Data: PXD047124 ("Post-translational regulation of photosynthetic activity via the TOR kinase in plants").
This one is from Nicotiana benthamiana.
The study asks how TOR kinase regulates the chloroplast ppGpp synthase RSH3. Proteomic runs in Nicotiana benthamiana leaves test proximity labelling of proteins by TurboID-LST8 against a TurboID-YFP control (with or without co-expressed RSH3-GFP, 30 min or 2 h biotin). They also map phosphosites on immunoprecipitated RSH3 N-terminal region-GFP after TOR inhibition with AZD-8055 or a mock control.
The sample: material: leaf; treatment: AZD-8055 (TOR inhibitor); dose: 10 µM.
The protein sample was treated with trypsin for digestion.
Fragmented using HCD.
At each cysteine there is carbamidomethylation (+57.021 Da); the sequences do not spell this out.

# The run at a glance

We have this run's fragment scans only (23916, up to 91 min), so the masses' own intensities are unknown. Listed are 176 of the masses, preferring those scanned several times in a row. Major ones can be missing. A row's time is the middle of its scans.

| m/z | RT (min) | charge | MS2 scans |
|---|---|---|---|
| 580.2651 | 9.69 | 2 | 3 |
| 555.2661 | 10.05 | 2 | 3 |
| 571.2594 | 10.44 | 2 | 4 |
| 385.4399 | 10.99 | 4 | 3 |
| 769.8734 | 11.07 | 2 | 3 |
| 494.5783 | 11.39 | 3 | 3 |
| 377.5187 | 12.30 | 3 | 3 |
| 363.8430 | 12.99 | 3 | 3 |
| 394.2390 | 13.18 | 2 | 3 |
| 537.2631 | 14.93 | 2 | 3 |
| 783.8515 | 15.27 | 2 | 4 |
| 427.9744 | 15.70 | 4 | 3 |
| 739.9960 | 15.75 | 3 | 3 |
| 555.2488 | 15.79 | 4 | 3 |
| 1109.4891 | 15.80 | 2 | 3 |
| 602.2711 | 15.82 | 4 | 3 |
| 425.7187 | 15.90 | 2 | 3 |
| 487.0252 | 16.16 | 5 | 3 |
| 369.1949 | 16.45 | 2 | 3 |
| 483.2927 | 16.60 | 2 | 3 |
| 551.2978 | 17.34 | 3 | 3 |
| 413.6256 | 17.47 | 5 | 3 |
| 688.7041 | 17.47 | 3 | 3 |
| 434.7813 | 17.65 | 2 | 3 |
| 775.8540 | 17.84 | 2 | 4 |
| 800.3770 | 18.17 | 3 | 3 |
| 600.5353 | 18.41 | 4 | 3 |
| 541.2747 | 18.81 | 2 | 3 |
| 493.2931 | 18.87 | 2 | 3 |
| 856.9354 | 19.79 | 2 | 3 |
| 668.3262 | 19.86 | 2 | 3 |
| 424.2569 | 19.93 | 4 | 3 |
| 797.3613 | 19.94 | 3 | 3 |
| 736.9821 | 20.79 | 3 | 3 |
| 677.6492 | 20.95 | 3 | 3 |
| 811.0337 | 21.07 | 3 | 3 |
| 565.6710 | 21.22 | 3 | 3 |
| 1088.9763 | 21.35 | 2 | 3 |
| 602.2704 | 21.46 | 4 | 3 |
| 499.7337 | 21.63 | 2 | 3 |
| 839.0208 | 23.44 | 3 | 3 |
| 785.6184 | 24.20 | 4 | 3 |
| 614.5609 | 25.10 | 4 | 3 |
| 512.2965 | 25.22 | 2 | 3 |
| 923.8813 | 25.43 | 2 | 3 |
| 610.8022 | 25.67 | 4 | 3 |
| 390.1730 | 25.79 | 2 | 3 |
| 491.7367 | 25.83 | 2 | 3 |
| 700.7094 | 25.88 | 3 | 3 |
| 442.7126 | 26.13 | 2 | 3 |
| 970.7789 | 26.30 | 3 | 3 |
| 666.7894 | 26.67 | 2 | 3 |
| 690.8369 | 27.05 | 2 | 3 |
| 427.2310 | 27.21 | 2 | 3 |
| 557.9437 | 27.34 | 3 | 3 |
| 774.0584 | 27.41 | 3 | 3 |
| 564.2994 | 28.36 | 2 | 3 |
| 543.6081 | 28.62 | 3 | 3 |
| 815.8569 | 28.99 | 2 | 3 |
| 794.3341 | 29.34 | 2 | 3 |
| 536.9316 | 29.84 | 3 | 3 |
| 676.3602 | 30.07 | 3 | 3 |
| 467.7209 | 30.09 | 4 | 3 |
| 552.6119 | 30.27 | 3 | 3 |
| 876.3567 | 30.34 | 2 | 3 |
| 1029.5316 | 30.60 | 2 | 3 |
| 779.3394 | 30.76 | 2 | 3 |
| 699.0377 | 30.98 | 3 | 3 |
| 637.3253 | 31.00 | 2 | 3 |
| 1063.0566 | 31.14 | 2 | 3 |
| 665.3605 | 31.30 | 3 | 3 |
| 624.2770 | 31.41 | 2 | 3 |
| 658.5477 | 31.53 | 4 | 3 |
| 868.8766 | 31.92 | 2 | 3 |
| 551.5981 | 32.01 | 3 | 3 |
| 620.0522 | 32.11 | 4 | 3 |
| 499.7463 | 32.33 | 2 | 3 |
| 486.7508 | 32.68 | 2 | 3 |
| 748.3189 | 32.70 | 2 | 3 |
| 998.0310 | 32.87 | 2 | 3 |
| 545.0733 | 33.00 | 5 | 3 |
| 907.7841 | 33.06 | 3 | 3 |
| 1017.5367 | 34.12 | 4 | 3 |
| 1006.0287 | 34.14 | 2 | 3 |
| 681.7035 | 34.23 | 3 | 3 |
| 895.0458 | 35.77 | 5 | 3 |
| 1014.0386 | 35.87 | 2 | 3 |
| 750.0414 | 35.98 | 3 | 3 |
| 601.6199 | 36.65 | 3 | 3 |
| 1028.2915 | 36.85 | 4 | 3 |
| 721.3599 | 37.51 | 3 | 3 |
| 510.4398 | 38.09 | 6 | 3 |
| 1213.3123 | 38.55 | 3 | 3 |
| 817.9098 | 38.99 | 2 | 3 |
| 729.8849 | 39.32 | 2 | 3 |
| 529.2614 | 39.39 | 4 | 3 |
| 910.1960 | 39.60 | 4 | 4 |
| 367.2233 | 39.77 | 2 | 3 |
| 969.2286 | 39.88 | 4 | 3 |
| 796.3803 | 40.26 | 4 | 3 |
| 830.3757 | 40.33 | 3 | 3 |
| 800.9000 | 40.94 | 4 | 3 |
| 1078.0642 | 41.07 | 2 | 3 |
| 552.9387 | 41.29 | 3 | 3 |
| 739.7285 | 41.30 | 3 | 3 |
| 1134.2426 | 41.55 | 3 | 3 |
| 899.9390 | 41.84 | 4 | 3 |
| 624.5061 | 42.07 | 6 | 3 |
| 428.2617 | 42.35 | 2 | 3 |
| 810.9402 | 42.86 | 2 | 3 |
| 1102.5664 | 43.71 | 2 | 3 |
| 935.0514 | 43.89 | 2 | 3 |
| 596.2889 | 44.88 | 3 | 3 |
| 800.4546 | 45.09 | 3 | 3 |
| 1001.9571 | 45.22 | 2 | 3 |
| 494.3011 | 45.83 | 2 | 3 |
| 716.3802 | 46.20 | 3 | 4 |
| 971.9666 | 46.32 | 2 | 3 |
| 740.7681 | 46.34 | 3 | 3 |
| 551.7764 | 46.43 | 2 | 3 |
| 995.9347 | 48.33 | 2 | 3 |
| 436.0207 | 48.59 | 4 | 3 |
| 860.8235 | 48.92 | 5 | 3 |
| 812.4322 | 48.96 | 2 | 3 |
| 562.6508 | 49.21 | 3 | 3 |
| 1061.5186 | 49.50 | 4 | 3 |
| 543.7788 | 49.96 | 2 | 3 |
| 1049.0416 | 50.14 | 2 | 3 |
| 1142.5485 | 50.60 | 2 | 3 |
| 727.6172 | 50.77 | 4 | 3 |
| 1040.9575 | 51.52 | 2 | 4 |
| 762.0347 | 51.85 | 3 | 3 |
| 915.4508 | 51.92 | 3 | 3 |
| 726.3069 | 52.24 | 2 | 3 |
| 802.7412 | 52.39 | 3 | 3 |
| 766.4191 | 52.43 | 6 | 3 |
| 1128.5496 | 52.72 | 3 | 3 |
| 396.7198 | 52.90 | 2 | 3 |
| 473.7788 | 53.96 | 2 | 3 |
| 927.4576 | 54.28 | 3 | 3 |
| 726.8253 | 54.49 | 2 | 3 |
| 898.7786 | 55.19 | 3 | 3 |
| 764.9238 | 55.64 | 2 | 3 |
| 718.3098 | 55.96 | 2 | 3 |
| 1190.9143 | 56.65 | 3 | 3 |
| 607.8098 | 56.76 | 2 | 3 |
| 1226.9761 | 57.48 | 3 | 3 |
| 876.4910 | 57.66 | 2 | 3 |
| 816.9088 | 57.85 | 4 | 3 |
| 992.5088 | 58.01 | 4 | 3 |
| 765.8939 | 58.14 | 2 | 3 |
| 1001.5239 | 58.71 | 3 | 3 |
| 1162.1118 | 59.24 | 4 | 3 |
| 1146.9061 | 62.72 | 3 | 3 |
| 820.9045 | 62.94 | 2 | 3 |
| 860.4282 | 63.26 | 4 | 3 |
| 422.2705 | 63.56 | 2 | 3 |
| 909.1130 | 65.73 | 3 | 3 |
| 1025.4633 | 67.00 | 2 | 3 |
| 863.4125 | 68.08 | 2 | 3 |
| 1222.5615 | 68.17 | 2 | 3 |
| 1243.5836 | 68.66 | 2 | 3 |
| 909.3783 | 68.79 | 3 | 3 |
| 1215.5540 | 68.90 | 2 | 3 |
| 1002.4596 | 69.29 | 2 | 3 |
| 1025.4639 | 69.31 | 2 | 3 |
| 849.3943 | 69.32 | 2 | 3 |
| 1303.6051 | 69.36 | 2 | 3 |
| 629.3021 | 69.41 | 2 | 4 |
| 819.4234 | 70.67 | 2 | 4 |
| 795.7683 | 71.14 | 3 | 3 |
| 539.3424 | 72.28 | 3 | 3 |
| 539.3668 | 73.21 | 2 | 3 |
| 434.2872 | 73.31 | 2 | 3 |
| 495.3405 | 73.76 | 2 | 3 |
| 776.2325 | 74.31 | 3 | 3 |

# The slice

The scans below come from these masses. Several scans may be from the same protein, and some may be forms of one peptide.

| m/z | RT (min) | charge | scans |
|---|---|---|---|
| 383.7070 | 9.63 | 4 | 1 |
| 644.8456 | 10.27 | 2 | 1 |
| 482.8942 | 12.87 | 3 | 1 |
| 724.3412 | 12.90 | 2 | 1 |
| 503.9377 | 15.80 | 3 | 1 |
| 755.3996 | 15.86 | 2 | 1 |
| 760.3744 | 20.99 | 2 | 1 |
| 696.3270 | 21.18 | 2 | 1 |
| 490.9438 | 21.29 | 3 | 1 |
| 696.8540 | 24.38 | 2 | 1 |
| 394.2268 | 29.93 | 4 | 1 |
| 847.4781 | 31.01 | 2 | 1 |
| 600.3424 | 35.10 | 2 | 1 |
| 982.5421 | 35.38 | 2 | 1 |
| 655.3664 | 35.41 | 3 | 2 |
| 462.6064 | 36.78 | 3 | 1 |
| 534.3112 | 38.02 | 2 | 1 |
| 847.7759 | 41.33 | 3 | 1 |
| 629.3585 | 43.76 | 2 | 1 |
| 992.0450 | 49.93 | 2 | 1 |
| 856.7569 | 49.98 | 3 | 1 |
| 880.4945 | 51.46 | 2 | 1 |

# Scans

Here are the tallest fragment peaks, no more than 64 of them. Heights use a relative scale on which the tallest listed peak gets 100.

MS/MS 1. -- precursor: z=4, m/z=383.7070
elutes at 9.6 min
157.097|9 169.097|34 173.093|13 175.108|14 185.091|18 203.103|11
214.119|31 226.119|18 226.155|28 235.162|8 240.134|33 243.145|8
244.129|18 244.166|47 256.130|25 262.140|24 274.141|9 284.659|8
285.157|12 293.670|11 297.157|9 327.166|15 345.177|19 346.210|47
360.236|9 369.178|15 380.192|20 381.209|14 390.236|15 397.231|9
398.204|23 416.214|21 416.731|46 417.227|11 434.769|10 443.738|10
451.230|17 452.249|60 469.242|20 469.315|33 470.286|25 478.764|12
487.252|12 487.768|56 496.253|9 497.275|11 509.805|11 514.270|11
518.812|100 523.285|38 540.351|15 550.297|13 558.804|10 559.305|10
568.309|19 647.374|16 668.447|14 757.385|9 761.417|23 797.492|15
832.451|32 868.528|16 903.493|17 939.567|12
Peak annotations:
173.093 int TA
175.108 a2
185.091 b2-H2O
203.103 b2
214.119 int AAA
243.145 int NK
244.129 y2-H2O
256.130 b3-H2O
262.140 y2
274.141 b3
285.157 int AAAA
327.166 b4-H2O
345.177 b4
381.209 y6^2
390.236 y3
398.204 b5-H2O
416.214 b5
416.731 y7^2
443.738 y8-NH3^2
452.249 y8^2
469.242 b6-H2O
478.764 y9-H2O^2
487.252 b6
487.768 y9^2
523.285 y10^2
550.297 y11-NH3^2
558.804 y11^2
559.305 y11^2+i
647.374 y5
761.417 y6
832.451 y7
903.493 y8
What it could be:
1. TTAAAAAAAANKEKDK	secure, 99%

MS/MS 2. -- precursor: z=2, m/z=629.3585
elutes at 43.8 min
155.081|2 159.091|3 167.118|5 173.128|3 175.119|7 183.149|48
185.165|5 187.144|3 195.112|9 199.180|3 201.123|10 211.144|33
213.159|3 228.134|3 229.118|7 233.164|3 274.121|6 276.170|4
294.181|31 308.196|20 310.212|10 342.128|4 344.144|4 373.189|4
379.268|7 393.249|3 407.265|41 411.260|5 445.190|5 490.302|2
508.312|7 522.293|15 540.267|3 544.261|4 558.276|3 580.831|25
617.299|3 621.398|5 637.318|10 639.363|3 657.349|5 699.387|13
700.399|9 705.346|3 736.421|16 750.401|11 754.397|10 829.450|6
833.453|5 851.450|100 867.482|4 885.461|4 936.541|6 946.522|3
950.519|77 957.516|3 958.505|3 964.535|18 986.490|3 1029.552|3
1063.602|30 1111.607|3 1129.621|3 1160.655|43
Peak annotations:
167.118 a2
173.128 int VT-CO
183.149 int PI-CO
185.165 int IV-CO
195.112 b2
201.123 int VT
211.144 int PI
213.159 int IV
229.118 int LD
276.170 y2-H2O
294.181 y2
308.196 b3
310.212 int PIV
344.144 int LDD
379.268 a4
407.265 b4
411.260 int PIVT
445.190 int TLDD
490.302 b5-H2O
508.312 b5
522.293 y4
580.831 y10^2
621.398 b6
637.318 y5
736.421 b7
750.401 y6
851.450 b8
936.541 a9
946.522 b9-H2O
950.519 y8
964.535 b9
1063.602 y9
1111.607 b10
1160.655 y10
What it could be:
1. PPIVTLDDLFK	secure, 99%

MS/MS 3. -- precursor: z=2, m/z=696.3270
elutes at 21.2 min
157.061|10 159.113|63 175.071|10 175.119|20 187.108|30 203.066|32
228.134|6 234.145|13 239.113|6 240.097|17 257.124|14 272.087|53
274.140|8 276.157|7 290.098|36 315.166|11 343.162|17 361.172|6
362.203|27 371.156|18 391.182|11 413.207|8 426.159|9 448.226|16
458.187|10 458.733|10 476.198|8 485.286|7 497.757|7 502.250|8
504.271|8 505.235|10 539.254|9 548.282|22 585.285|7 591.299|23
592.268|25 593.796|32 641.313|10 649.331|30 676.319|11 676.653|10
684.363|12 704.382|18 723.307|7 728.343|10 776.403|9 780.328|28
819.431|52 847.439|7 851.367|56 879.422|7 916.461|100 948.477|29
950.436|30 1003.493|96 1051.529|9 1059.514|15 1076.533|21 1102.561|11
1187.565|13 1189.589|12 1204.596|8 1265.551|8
Peak annotations:
175.071 a2
203.066 b2
272.087 b3-H2O
274.140 int SVS
276.157 y2
290.098 b3
371.156 b4-H2O
391.182 y3
458.187 b5-H2O
458.733 y8^2
476.198 b5
502.250 y9^2
504.271 y4
591.299 y5
641.313 int PDISID
704.382 y6
916.461 y8
1003.493 y9
1102.561 y10
1189.589 y11
What it could be:
1. SDSVSPDISIDEK	probable, 90%
Probably co-isolated: SVQQEGLTWGASK (2+, m/z 695.85): b2 187.108, y2 234.145, b3 315.166, y4 362.203, y5 548.282, y6 649.331, y8 819.431, y9 948.477, y10 1076.533, y11 1204.596

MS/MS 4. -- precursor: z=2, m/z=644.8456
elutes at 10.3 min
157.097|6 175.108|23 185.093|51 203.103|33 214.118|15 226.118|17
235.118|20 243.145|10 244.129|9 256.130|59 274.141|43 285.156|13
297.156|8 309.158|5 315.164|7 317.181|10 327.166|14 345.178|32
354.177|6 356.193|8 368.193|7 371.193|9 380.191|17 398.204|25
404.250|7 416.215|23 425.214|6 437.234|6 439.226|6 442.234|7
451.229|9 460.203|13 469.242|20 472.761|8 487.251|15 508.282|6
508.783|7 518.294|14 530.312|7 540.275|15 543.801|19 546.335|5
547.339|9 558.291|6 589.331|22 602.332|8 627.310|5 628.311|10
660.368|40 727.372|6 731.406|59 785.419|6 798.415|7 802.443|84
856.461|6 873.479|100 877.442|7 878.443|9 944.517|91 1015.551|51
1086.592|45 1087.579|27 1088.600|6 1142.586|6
Relative to scan 1, this peptide measures about 243.12 Da lighter. Shared peaks include scan 1's b2, b3, b4, b5 and b6. Moved by the same mass: scan 1's y5 to 404.250 (y3 here), y6 to 518.294 (y4 here), y7 to 589.331 (y5 here), y8 to 660.368 (y6 here).
Peak annotations:
175.108 a2
185.093 b2-H2O
203.103 b2
214.118 int AAA
226.118 int TAA-H2O
243.145 int NK
244.129 int TAA
256.130 b3-H2O
274.141 b3
285.156 int AAAA
315.164 int TAAA
317.181 a4
327.166 b4-H2O
345.178 b4
398.204 b5-H2O
404.250 y3
416.215 b5
469.242 b6-H2O
472.761 y10^2
487.251 b6
508.282 y11^2
508.783 y11^2+i
518.294 y4
540.275 b7-H2O
543.801 y12^2
558.291 b7
589.331 y5
660.368 y6
731.406 y7
785.419 y8-NH3
802.443 y8
856.461 y9-NH3
873.479 y9
944.517 y10
1015.551 y11
1086.592 y12
1142.586 b13
What it could be:
1. TTAAAAAAAANKEK	secure, 99%

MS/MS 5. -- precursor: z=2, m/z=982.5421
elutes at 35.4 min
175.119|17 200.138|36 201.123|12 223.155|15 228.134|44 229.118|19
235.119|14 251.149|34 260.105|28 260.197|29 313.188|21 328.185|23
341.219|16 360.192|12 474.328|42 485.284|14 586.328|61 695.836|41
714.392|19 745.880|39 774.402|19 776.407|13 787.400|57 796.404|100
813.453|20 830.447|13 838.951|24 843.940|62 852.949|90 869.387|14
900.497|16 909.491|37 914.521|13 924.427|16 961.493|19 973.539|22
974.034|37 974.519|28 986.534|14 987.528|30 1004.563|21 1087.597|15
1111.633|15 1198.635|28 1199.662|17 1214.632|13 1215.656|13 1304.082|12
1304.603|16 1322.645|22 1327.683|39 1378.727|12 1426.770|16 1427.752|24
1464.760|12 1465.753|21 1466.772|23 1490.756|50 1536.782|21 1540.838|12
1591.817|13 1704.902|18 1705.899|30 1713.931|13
Peak annotations:
201.123 int LD-CO
223.155 a2
229.118 int LD
251.149 b2
260.197 y2
313.188 int QLA
474.328 y4
745.880 b13^2
787.400 b14-H2O^2
796.404 b14^2
843.940 b15-H2O^2
852.949 b15^2
909.491 b16^2
973.539 p-H2O^2
974.034 p-NH3^2
987.528 b9-NH3
1004.563 b9
1490.756 b13
1591.817 b14
1704.902 b15
1705.899 b15+i
1713.931 y15
What it could be:
1. HLQLAIRGDEELDTLIK	probable, 90%

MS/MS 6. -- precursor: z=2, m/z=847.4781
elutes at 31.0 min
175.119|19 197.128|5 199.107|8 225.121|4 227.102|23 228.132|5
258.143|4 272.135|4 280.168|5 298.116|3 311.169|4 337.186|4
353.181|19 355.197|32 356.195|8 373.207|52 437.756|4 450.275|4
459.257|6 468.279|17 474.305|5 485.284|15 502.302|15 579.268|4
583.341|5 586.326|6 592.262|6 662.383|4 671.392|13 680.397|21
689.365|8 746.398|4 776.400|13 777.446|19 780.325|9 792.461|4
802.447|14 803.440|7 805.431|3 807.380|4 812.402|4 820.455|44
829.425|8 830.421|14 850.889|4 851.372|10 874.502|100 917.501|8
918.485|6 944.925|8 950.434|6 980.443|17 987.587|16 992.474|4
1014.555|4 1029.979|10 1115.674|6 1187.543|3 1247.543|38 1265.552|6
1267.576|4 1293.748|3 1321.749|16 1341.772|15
Peak annotations:
197.128 a2
199.107 int PE-CO
225.121 b2
227.102 int PE
258.143 y2-H2O
353.181 b3
355.197 y3-H2O
373.207 y3
437.756 y8^2
459.257 b8^2
468.279 y4-H2O
485.284 y9-H2O^2
502.302 int PPPPL
579.268 b5
583.341 y5
662.383 y6-H2O
671.392 y12^2
680.397 y6
689.365 b6-H2O
777.446 y7
792.461 a7
802.447 b7-H2O
803.440 b7-NH3
820.455 b7
874.502 y8
917.501 b8
987.587 y9
1014.555 b9
1115.674 y10
1293.748 a12
1321.749 b12
1341.772 y12
What it could be:
1. [Gln->pyro-Glu]-QLQPEKLPPPPLPEK	secure, 99%

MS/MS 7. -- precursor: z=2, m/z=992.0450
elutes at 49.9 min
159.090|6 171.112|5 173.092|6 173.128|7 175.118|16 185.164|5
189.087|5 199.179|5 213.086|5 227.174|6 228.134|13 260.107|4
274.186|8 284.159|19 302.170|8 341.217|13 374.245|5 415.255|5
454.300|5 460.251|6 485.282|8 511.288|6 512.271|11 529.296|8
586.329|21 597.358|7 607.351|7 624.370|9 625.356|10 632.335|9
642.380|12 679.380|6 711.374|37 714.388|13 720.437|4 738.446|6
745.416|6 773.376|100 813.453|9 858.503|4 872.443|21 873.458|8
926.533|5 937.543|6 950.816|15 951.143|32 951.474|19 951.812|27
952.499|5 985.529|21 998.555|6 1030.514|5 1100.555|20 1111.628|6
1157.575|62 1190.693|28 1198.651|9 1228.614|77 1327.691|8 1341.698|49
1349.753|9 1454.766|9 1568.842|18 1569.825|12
Peak annotations:
175.118 y1
189.087 b2
199.179 int LL-CO
227.174 int LL
228.134 int LN
274.186 y2
284.159 b3-H2O
302.170 b3
341.217 int LLN
415.255 b4
454.300 int LLNL
460.251 y4
511.288 b5-H2O
512.271 b5-NH3
529.296 b5
624.370 b6-H2O
625.356 b6-NH3
642.380 b6
773.376 y7
872.443 y8
985.529 y9
998.555 b10
1100.555 y10
1111.628 b11
1157.575 y11
1228.614 y12
1341.698 y13
What it could be:
1. STLLNLLAGDLVPSEGEVR	secure, 99%

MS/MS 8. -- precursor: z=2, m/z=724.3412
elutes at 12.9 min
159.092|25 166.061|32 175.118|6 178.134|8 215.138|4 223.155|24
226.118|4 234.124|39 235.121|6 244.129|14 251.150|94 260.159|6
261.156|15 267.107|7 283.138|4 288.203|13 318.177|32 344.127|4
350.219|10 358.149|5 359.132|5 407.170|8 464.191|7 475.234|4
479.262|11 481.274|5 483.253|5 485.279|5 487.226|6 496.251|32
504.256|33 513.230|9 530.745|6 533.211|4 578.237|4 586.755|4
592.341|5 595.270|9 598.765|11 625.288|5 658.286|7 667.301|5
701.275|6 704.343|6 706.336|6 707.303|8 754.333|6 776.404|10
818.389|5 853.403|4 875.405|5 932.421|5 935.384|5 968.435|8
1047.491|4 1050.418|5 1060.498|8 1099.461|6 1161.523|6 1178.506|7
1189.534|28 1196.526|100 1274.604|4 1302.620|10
Peak annotations:
223.155 a2
244.129 y2-H2O
251.150 b2
344.127 int PMD
496.251 y4
598.765 y10^2
625.288 y5
658.286 y11-H2O^2
667.301 y11^2
754.333 y6
853.403 y7
968.435 y8
1099.461 y9
1178.506 y10-H2O
1196.526 y10
What it could be:
1. LHPMDVEEPHDK via the M+1 peak	secure, 99%

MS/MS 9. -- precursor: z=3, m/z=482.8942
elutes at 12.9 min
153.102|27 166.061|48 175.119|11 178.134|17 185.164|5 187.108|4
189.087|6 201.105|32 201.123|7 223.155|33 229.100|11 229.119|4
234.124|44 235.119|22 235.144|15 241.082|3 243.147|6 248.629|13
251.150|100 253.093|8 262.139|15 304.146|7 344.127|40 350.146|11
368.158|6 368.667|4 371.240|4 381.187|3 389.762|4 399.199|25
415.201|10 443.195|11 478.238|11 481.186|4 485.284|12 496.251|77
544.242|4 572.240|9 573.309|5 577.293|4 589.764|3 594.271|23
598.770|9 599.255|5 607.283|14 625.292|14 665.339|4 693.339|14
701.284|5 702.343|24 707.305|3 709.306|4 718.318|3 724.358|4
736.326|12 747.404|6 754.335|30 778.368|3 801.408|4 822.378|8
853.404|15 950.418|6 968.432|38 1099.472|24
Peak annotations:
201.105 int PM-CO
201.123 int VE-CO
223.155 a2
229.100 int PM
229.119 int VE
235.119 int HP
248.629 y4^2
251.150 b2
253.093 int HD
262.139 y2
304.146 y5-H2O^2
344.127 int PMD
350.146 int PHD
368.667 y6-H2O^2
381.187 y3-H2O
399.199 y3
443.195 int PMDV
478.238 y4-H2O
481.186 int HPMD
496.251 y4
572.240 int PMDVE
589.764 y10-H2O^2
594.271 b5
598.770 y10^2
607.283 y5-H2O
625.292 y5
665.339 a6
693.339 b6
701.284 int PMDVEE
736.326 y6-H2O
754.335 y6
822.378 b7
853.404 y7
950.418 y8-H2O
968.432 y8
1099.472 y9
What it could be:
1. LHPMDVEEPHDK	secure, 99%

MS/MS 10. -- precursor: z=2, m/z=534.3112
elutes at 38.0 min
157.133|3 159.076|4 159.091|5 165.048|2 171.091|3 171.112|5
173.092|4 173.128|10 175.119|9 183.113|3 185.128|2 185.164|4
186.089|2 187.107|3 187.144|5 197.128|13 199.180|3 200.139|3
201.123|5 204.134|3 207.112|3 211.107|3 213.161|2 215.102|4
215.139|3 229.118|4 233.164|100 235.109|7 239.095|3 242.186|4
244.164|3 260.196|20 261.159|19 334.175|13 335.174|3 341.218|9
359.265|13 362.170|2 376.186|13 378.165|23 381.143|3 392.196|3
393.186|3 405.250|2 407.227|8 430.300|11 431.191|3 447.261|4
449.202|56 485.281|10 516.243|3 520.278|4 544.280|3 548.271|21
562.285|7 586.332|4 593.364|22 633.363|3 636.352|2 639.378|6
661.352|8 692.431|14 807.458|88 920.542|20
Peak annotations:
171.112 int AV
187.107 int DV-CO
201.123 int LD-CO
207.112 int YA-CO
215.102 int DV
229.118 int LD
233.164 a2
235.109 int YA
242.186 y2-H2O
260.196 y2
261.159 b2
334.175 int VYA
359.265 y3
376.186 b3
378.165 int DVY
430.300 y4
447.261 int YAVL
449.202 int DVYA
593.364 y5
692.431 y6
807.458 y7
920.542 y8
What it could be:
1. FLDVYAVLK	secure, 99%

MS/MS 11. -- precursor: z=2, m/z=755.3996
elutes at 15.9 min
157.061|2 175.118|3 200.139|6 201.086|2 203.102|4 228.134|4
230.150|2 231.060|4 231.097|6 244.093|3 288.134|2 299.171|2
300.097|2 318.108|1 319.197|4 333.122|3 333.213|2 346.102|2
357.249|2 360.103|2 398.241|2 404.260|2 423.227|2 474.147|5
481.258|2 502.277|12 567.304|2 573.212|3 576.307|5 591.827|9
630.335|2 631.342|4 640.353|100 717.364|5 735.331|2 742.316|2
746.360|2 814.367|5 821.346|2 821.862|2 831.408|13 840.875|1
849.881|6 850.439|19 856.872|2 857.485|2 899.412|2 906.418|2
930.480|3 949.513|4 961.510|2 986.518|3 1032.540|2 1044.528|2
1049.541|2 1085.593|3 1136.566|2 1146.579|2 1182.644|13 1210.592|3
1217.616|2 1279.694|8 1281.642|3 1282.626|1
Peak annotations:
203.102 a2
230.150 y2-H2O
231.097 b2
319.197 y3
423.227 int EPPV
481.258 b9-H2O^2
591.827 y11^2
631.342 y12-H2O^2
640.353 y12^2
857.485 y8
961.510 b9-H2O
986.518 y9
1085.593 y10
1182.644 y11
1279.694 y12
What it could be:
1. TEPPVEGRLPDATK	probable, 90%

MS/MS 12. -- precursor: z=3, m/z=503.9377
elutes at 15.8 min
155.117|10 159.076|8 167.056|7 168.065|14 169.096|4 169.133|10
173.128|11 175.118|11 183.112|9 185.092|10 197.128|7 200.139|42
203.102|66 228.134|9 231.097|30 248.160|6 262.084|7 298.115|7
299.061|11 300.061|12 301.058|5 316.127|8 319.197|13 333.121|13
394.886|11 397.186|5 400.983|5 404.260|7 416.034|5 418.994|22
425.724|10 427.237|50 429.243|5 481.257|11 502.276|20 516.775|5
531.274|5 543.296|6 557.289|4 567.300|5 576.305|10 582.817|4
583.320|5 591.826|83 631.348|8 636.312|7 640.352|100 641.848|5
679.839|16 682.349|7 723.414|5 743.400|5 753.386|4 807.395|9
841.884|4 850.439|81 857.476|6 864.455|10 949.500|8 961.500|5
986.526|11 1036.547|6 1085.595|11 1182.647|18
The same neutral mass as scan 11, in a different charge state and at about the same time. Shared peaks include that scan's b2, y3, y8, y9, y10, y11, y11^2 and y12^2.
Peak annotations:
169.133 int PV-CO
197.128 int PV
203.102 a2
231.097 b2
248.160 y2
319.197 y3
394.886 y11^3
427.237 y12^3
429.243 y8^2
481.257 b9-H2O^2
531.274 y5
543.296 y10^2
582.817 y11-H2O^2
583.320 y11-NH3^2
591.826 y11^2
631.348 y12-H2O^2
640.352 y12^2
682.349 b13^2
857.476 y8
961.500 b9-H2O
986.526 y9
1085.595 y10
1182.647 y11
What it could be:
1. TEPPVEGRLPDATK	secure, 99%

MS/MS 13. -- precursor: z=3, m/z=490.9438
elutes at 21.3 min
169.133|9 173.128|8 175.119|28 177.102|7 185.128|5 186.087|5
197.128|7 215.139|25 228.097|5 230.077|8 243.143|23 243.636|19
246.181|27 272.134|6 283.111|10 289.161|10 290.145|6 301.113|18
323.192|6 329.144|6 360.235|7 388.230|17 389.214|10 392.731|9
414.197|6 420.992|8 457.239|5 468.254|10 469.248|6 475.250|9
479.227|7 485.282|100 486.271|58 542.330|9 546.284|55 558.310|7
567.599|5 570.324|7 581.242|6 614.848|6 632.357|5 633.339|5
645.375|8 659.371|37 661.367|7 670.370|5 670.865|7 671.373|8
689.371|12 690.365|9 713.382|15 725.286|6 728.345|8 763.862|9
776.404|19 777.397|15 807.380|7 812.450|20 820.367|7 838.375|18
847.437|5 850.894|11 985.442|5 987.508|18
Peak annotations:
215.139 a2
246.181 y2
301.113 int AND
329.144 int DNV
414.197 int IAND
457.239 y4-H2O
475.250 y4
546.284 y5
558.310 y10^2
614.848 y11^2
659.371 y6
670.370 y12-H2O^2
713.382 b6
812.450 b7
987.508 y9
What it could be:
1. IELKDNVIANDVK	secure, 99%

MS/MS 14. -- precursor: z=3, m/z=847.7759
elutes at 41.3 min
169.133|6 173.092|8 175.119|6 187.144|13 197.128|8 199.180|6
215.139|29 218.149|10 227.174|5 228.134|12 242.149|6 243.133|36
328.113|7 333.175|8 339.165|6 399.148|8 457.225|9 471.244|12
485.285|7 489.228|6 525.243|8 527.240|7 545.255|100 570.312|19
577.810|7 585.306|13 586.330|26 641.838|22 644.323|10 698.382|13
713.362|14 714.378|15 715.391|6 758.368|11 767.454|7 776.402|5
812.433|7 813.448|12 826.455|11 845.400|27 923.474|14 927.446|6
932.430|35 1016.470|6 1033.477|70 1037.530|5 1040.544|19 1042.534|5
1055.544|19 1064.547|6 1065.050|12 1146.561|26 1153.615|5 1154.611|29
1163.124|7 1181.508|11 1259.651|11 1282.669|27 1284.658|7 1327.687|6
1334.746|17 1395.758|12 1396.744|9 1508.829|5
Peak annotations: nothing assigned
What it could be: unidentified

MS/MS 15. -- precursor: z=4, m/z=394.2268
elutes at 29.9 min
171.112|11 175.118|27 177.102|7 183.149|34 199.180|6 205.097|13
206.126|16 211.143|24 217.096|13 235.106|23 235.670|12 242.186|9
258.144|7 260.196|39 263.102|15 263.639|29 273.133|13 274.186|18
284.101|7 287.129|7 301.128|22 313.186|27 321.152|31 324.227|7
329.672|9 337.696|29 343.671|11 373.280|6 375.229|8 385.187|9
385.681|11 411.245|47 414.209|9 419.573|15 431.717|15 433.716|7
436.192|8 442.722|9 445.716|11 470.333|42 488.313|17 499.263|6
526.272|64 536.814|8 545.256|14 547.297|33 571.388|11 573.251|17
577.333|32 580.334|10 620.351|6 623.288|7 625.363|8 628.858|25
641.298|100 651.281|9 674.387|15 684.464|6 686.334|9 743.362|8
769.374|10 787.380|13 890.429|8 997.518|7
Peak annotations:
177.102 a2
205.097 b2
235.670 y4^2
242.186 y2-H2O
260.196 y2
373.280 y3
419.573 y11^3
445.716 b8^2
470.333 y4
536.814 y9^2
580.334 y10^2
620.351 y11-NH3^2
628.858 y11^2
684.464 y6
890.429 b8
What it could be:
1. FGLPSHNHLTPILK	secure, 99%

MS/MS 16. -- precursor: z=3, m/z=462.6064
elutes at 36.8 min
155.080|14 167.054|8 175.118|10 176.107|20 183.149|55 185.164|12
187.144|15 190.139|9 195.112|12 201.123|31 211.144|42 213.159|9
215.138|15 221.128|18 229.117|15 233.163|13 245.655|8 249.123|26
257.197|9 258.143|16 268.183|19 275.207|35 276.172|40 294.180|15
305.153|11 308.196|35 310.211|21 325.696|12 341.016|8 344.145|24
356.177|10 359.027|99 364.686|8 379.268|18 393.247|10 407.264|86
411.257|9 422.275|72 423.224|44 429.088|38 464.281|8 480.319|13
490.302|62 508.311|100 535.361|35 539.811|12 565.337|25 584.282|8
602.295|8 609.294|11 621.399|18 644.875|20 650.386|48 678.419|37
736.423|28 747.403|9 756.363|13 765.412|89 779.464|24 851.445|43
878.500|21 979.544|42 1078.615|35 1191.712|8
Relative to scan 2, the neutral mass is about 128.09 Da heavier. The peaks in common include scan 2's b2, b3, b4, b5, b6, b7 and b8. Moved by the same mass: that scan's y2 to 422.275 (y3 here), y4 to 650.386 (y5 here), y5 to 765.412 (y6 here), y6 to 878.500 (y7 here), y8 to 1078.615 (y9 here).
Peak annotations:
183.149 int PI-CO
185.164 int IV-CO
187.144 int TL-CO
195.112 b2
201.123 int VT
211.144 int PI
213.159 int IV
215.138 int TL
229.117 int LD
257.197 y2-H2O
268.183 y4^2
275.207 y2
276.172 int FK
308.196 b3
310.211 int PIV
325.696 y5^2
344.145 int LDD
379.268 a4
407.264 b4
411.257 int PIVT
422.275 y3
480.319 a5
490.302 b5-H2O
508.311 b5
535.361 y4
539.811 y9^2
621.399 b6
644.875 y11^2
650.386 y5
736.423 b7
747.403 y6-H2O
765.412 y6
851.445 b8
878.500 y7
979.544 y8
1078.615 y9
What it could be:
1. PPIVTLDDLFKK	secure, 99%

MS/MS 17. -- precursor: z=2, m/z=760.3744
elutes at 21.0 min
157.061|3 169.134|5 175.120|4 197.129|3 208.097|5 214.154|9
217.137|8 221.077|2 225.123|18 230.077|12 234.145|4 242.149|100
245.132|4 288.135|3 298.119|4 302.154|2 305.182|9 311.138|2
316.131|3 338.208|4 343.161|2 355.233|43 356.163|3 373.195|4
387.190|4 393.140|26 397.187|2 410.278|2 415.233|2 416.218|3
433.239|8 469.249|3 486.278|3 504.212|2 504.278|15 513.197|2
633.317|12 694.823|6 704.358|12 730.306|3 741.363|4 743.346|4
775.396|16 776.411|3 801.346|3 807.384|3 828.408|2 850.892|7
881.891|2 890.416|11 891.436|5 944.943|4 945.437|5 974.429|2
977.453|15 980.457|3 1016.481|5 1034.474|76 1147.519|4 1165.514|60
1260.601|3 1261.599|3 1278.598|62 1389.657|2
Peak annotations:
214.154 a2
217.137 int LM-CO
225.123 b2-NH3
234.145 y2
242.149 b2
245.132 int LM
302.154 int LMG
305.182 y3
338.208 b3-NH3
343.161 int AAEA
355.233 b3
415.233 y4-H2O
416.218 y4-NH3
433.239 y4
469.249 b4-NH3
486.278 b4
504.278 y5
633.317 y6
694.823 y14-H2O^2
704.358 y7
775.396 y8
890.416 y9
977.453 y10
1016.481 b10
1034.474 y11
1165.514 y12
1260.601 y13-H2O
1261.599 y13-H2O+i
1278.598 y13
What it could be:
1. LQLMGSDAAEAQASK	secure, 99%

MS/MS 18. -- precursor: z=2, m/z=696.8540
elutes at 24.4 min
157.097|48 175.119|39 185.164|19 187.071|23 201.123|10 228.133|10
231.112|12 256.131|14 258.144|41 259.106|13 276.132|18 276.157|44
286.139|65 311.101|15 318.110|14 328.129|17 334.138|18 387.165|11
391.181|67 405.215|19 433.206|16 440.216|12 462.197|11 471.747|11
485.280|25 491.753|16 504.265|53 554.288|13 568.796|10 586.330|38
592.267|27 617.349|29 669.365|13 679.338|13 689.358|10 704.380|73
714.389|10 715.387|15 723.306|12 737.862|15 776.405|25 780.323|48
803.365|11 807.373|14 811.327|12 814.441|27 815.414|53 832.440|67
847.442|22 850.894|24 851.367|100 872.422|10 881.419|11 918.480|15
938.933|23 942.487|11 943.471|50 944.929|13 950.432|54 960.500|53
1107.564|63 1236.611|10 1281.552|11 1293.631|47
Peak annotations:
157.097 b2
187.071 int GE
201.123 int SI
258.144 a3
276.132 int FQ
276.157 y2
286.139 b3
334.138 int GEF
391.181 y3
405.215 a4
433.206 b4
462.197 int GEFQ
471.747 y8-H2O^2
504.265 y4
554.288 y9^2
617.349 y5
704.380 y6
815.414 y7-NH3
832.440 y7
942.487 y8-H2O
943.471 y8-NH3
960.500 y8
1107.564 y9
1236.611 y10
1293.631 y11
What it could be:
1. VGEFQQSIIDEK	secure, 99%

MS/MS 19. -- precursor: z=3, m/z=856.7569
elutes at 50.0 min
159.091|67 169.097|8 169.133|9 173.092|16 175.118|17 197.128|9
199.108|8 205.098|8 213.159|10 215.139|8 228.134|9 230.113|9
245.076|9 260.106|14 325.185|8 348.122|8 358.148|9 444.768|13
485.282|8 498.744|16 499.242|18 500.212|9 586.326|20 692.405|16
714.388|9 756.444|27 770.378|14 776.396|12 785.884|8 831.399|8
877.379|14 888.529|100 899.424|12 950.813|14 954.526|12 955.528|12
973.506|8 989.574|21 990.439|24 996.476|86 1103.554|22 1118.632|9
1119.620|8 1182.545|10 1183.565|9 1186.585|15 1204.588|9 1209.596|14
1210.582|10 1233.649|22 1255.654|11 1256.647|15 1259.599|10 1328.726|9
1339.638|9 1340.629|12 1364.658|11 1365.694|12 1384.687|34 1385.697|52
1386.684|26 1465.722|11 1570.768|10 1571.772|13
Peak annotations:
175.118 y1
325.185 int PVQ
348.122 int TMD
444.768 y7^2
692.405 y5
877.379 b7
888.529 y7
989.574 y8
1103.554 b9
1186.585 b10-H2O
1204.588 b10
1233.649 y10
1465.722 y12
What it could be:
1. YSQHFVDLLTMDETPVQYLLR	probable, 90%

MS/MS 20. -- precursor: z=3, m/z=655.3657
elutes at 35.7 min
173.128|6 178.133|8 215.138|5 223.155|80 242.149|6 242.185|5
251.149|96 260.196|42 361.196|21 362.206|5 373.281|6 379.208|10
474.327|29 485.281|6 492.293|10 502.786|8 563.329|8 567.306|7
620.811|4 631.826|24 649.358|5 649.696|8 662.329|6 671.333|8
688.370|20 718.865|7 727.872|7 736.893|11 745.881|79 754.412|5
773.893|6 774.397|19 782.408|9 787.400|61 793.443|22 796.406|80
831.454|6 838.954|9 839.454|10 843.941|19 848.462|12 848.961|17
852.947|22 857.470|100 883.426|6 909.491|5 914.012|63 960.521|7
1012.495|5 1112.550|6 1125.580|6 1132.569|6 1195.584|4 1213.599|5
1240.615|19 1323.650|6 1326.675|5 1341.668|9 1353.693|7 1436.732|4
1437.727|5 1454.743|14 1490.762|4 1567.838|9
Same neutral mass as scan 5, at another charge and at about the same time. Recurring here: that scan's b2, b13, b13^2, b14^2, b15^2, b16^2, y2 and y4.
Peak annotations:
215.138 int TL
223.155 a2
242.149 int LQ
242.185 y2-H2O
251.149 b2
260.196 y2
361.196 b3-H2O
373.281 y3
379.208 b3
474.327 y4
492.293 b4
502.786 b9^2
563.329 b5
567.306 b10^2
631.826 b11^2
649.358 p-H2O^3
649.696 p-H2O^3+i
688.370 b12^2
736.893 y13^2
745.881 b13^2
787.400 b14-H2O^2
793.443 y14^2
796.406 b14^2
843.941 b15-H2O^2
848.462 y15-H2O^2
848.961 y15-NH3^2
852.947 b15^2
857.470 y15^2
909.491 b16^2
914.012 y16^2
960.521 y8
1132.569 y10
1490.762 b13
What it could be:
1. HLQLAIRGDEELDTLIK	secure, 99%

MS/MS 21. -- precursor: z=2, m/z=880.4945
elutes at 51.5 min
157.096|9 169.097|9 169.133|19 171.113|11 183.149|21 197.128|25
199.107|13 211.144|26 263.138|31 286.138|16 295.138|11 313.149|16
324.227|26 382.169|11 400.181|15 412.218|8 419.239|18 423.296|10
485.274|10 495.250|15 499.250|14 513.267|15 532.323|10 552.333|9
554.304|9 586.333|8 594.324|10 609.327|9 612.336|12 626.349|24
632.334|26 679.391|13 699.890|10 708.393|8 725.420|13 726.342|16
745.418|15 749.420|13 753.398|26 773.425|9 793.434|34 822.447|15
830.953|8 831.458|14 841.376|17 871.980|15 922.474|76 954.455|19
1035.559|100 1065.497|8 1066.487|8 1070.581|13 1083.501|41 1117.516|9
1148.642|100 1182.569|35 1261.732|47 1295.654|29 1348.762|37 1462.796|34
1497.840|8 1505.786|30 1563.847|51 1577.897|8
Peak annotations:
169.133 a2
171.113 int PT-CO
197.128 b2
199.107 int PT
263.138 y2
295.138 int PTN-H2O
313.149 int PTN
400.181 int PTNS
412.218 b4
419.239 y3
499.250 b5
513.267 int PTNSL
532.323 y4
594.324 b6-H2O
612.336 b6
626.349 int PTNSLL
679.391 y5
708.393 b7-NH3
725.420 b7
749.420 b13^2
773.425 y13-H2O^2
793.434 y6
822.447 y14-NH3^2
830.953 y14^2
831.458 y14^2+i
871.980 p-NH3^2
922.474 y7
1035.559 y8
1148.642 y9
1261.732 y10
1348.762 y11
1462.796 y12
1497.840 b13
1563.847 y13
What it could be:
1. VPTNSLLIENFLRPF	secure, 99%

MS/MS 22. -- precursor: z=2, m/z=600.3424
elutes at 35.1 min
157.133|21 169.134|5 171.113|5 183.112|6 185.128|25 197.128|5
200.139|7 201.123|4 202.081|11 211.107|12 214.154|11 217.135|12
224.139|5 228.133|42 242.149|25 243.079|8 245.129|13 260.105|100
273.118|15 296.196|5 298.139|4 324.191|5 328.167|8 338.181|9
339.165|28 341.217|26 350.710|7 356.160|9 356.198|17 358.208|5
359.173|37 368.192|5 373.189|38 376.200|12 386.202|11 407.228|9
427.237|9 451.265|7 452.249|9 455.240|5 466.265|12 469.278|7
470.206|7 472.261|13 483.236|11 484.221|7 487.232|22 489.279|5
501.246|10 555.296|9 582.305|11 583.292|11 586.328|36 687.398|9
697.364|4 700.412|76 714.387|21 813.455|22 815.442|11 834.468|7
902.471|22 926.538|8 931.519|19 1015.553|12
Peak annotations:
157.133 a2
185.128 b2
350.710 y6^2
586.328 y5-NH3
700.412 y6
902.471 y8
1015.553 y9
What it could be:
1. ALLSDPAFRPL	favoured, 70%
2. anything else	outside chance, 30%

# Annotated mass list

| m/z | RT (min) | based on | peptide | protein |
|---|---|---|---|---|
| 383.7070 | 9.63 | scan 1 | TTAAAAAAAANKEKDK | Histone H2A (A0A1U7VCM2) |
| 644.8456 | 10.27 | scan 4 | TTAAAAAAAANKEK | Histone H2A (A0A1U7VCM2) |
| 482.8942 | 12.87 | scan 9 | LHPMDVEEPHDK | Uncharacterized protein LOC104239460 isoform X1 (A0A1U7XZI6) |
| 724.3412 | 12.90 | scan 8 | LHPMDVEEPHDK via the M+1 peak | Uncharacterized protein LOC104239460 isoform X1 (A0A1U7XZI6) |
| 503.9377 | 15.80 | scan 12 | TEPPVEGRLPDATK | APX |
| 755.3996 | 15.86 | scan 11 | TEPPVEGRLPDATK | APX |
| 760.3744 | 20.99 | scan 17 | LQLMGSDAAEAQASK | ABC transporter F family member 4-like (A0A1U7W0J8) |
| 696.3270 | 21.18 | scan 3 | SDSVSPDISIDEK | Uncharacterized protein LOC104239460 isoform X1 (A0A1U7XZI6) |
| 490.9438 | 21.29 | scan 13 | IELKDNVIANDVK | Uncharacterized protein LOC104239460 isoform X1 (A0A1U7XZI6) |
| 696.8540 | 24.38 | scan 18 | VGEFQQSIIDEK | Alpha-aminoadipic semialdehyde synthase (A0A1U7X449) |
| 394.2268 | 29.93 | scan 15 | FGLPSHNHLTPILK | ABC transporter F family member 4-like (A0A1U7W0J8) |
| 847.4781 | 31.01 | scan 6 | [Gln->pyro-Glu]-QLQPEKLPPPPLPEK | Uncharacterized protein LOC104239460 isoform X1 (A0A1U7XZI6) |
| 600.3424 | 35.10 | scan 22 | ALLSDPAFRPL (uncertain) | APX, if the peptide is right |
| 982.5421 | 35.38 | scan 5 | HLQLAIRGDEELDTLIK | Histone H2A (A0A1U7VCM2) |
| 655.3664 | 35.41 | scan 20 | HLQLAIRGDEELDTLIK | Histone H2A (A0A1U7VCM2) |
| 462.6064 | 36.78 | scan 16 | PPIVTLDDLFKK | Uncharacterized protein LOC104239460 isoform X1 (A0A1U7XZI6) |
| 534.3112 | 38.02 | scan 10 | FLDVYAVLK | Farnesyl pyrophosphate synthase (A0A1S4BBL2) |
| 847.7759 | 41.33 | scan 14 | unassigned | - |
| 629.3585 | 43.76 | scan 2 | PPIVTLDDLFK | Uncharacterized protein LOC104239460 isoform X1 (A0A1U7XZI6) |
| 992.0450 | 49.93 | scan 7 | STLLNLLAGDLVPSEGEVR | ABC transporter F family member 4-like (A0A1U7W0J8) |
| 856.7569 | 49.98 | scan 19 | YSQHFVDLLTMDETPVQYLLR | ABC transporter F family member 4-like (A0A1U7W0J8) |
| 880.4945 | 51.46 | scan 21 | VPTNSLLIENFLRPF | Uncharacterized protein LOC104239460 isoform X1 (A0A1U7XZI6) |

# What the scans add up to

- Scans 1, 4, 5 and 20: 3 peptides of Histone H2A (LOC104217304, A0A1U7VCM2, Nicotiana sylvestris). These scans cover residues 14-29 and 101-117 of its 140 residues.
- Scans 2, 3, 6, 8, 9, 13, 16 and 21: 7 peptides of Uncharacterized protein LOC104239460 isoform X1 (LOC104239460, A0A1U7XZI6, Nicotiana sylvestris). These scans cover residues 280-291, 384-409, 627-641, 751-765 and 768-779 of its 809 residues.
- Scans 7, 15, 17 and 19: 4 peptides of ABC transporter F family member 4-like (LOC104223746, A0A1U7W0J8, Nicotiana sylvestris). These scans cover residues 291-305, 539-557, 567-587 and 608-621 of its 725 residues.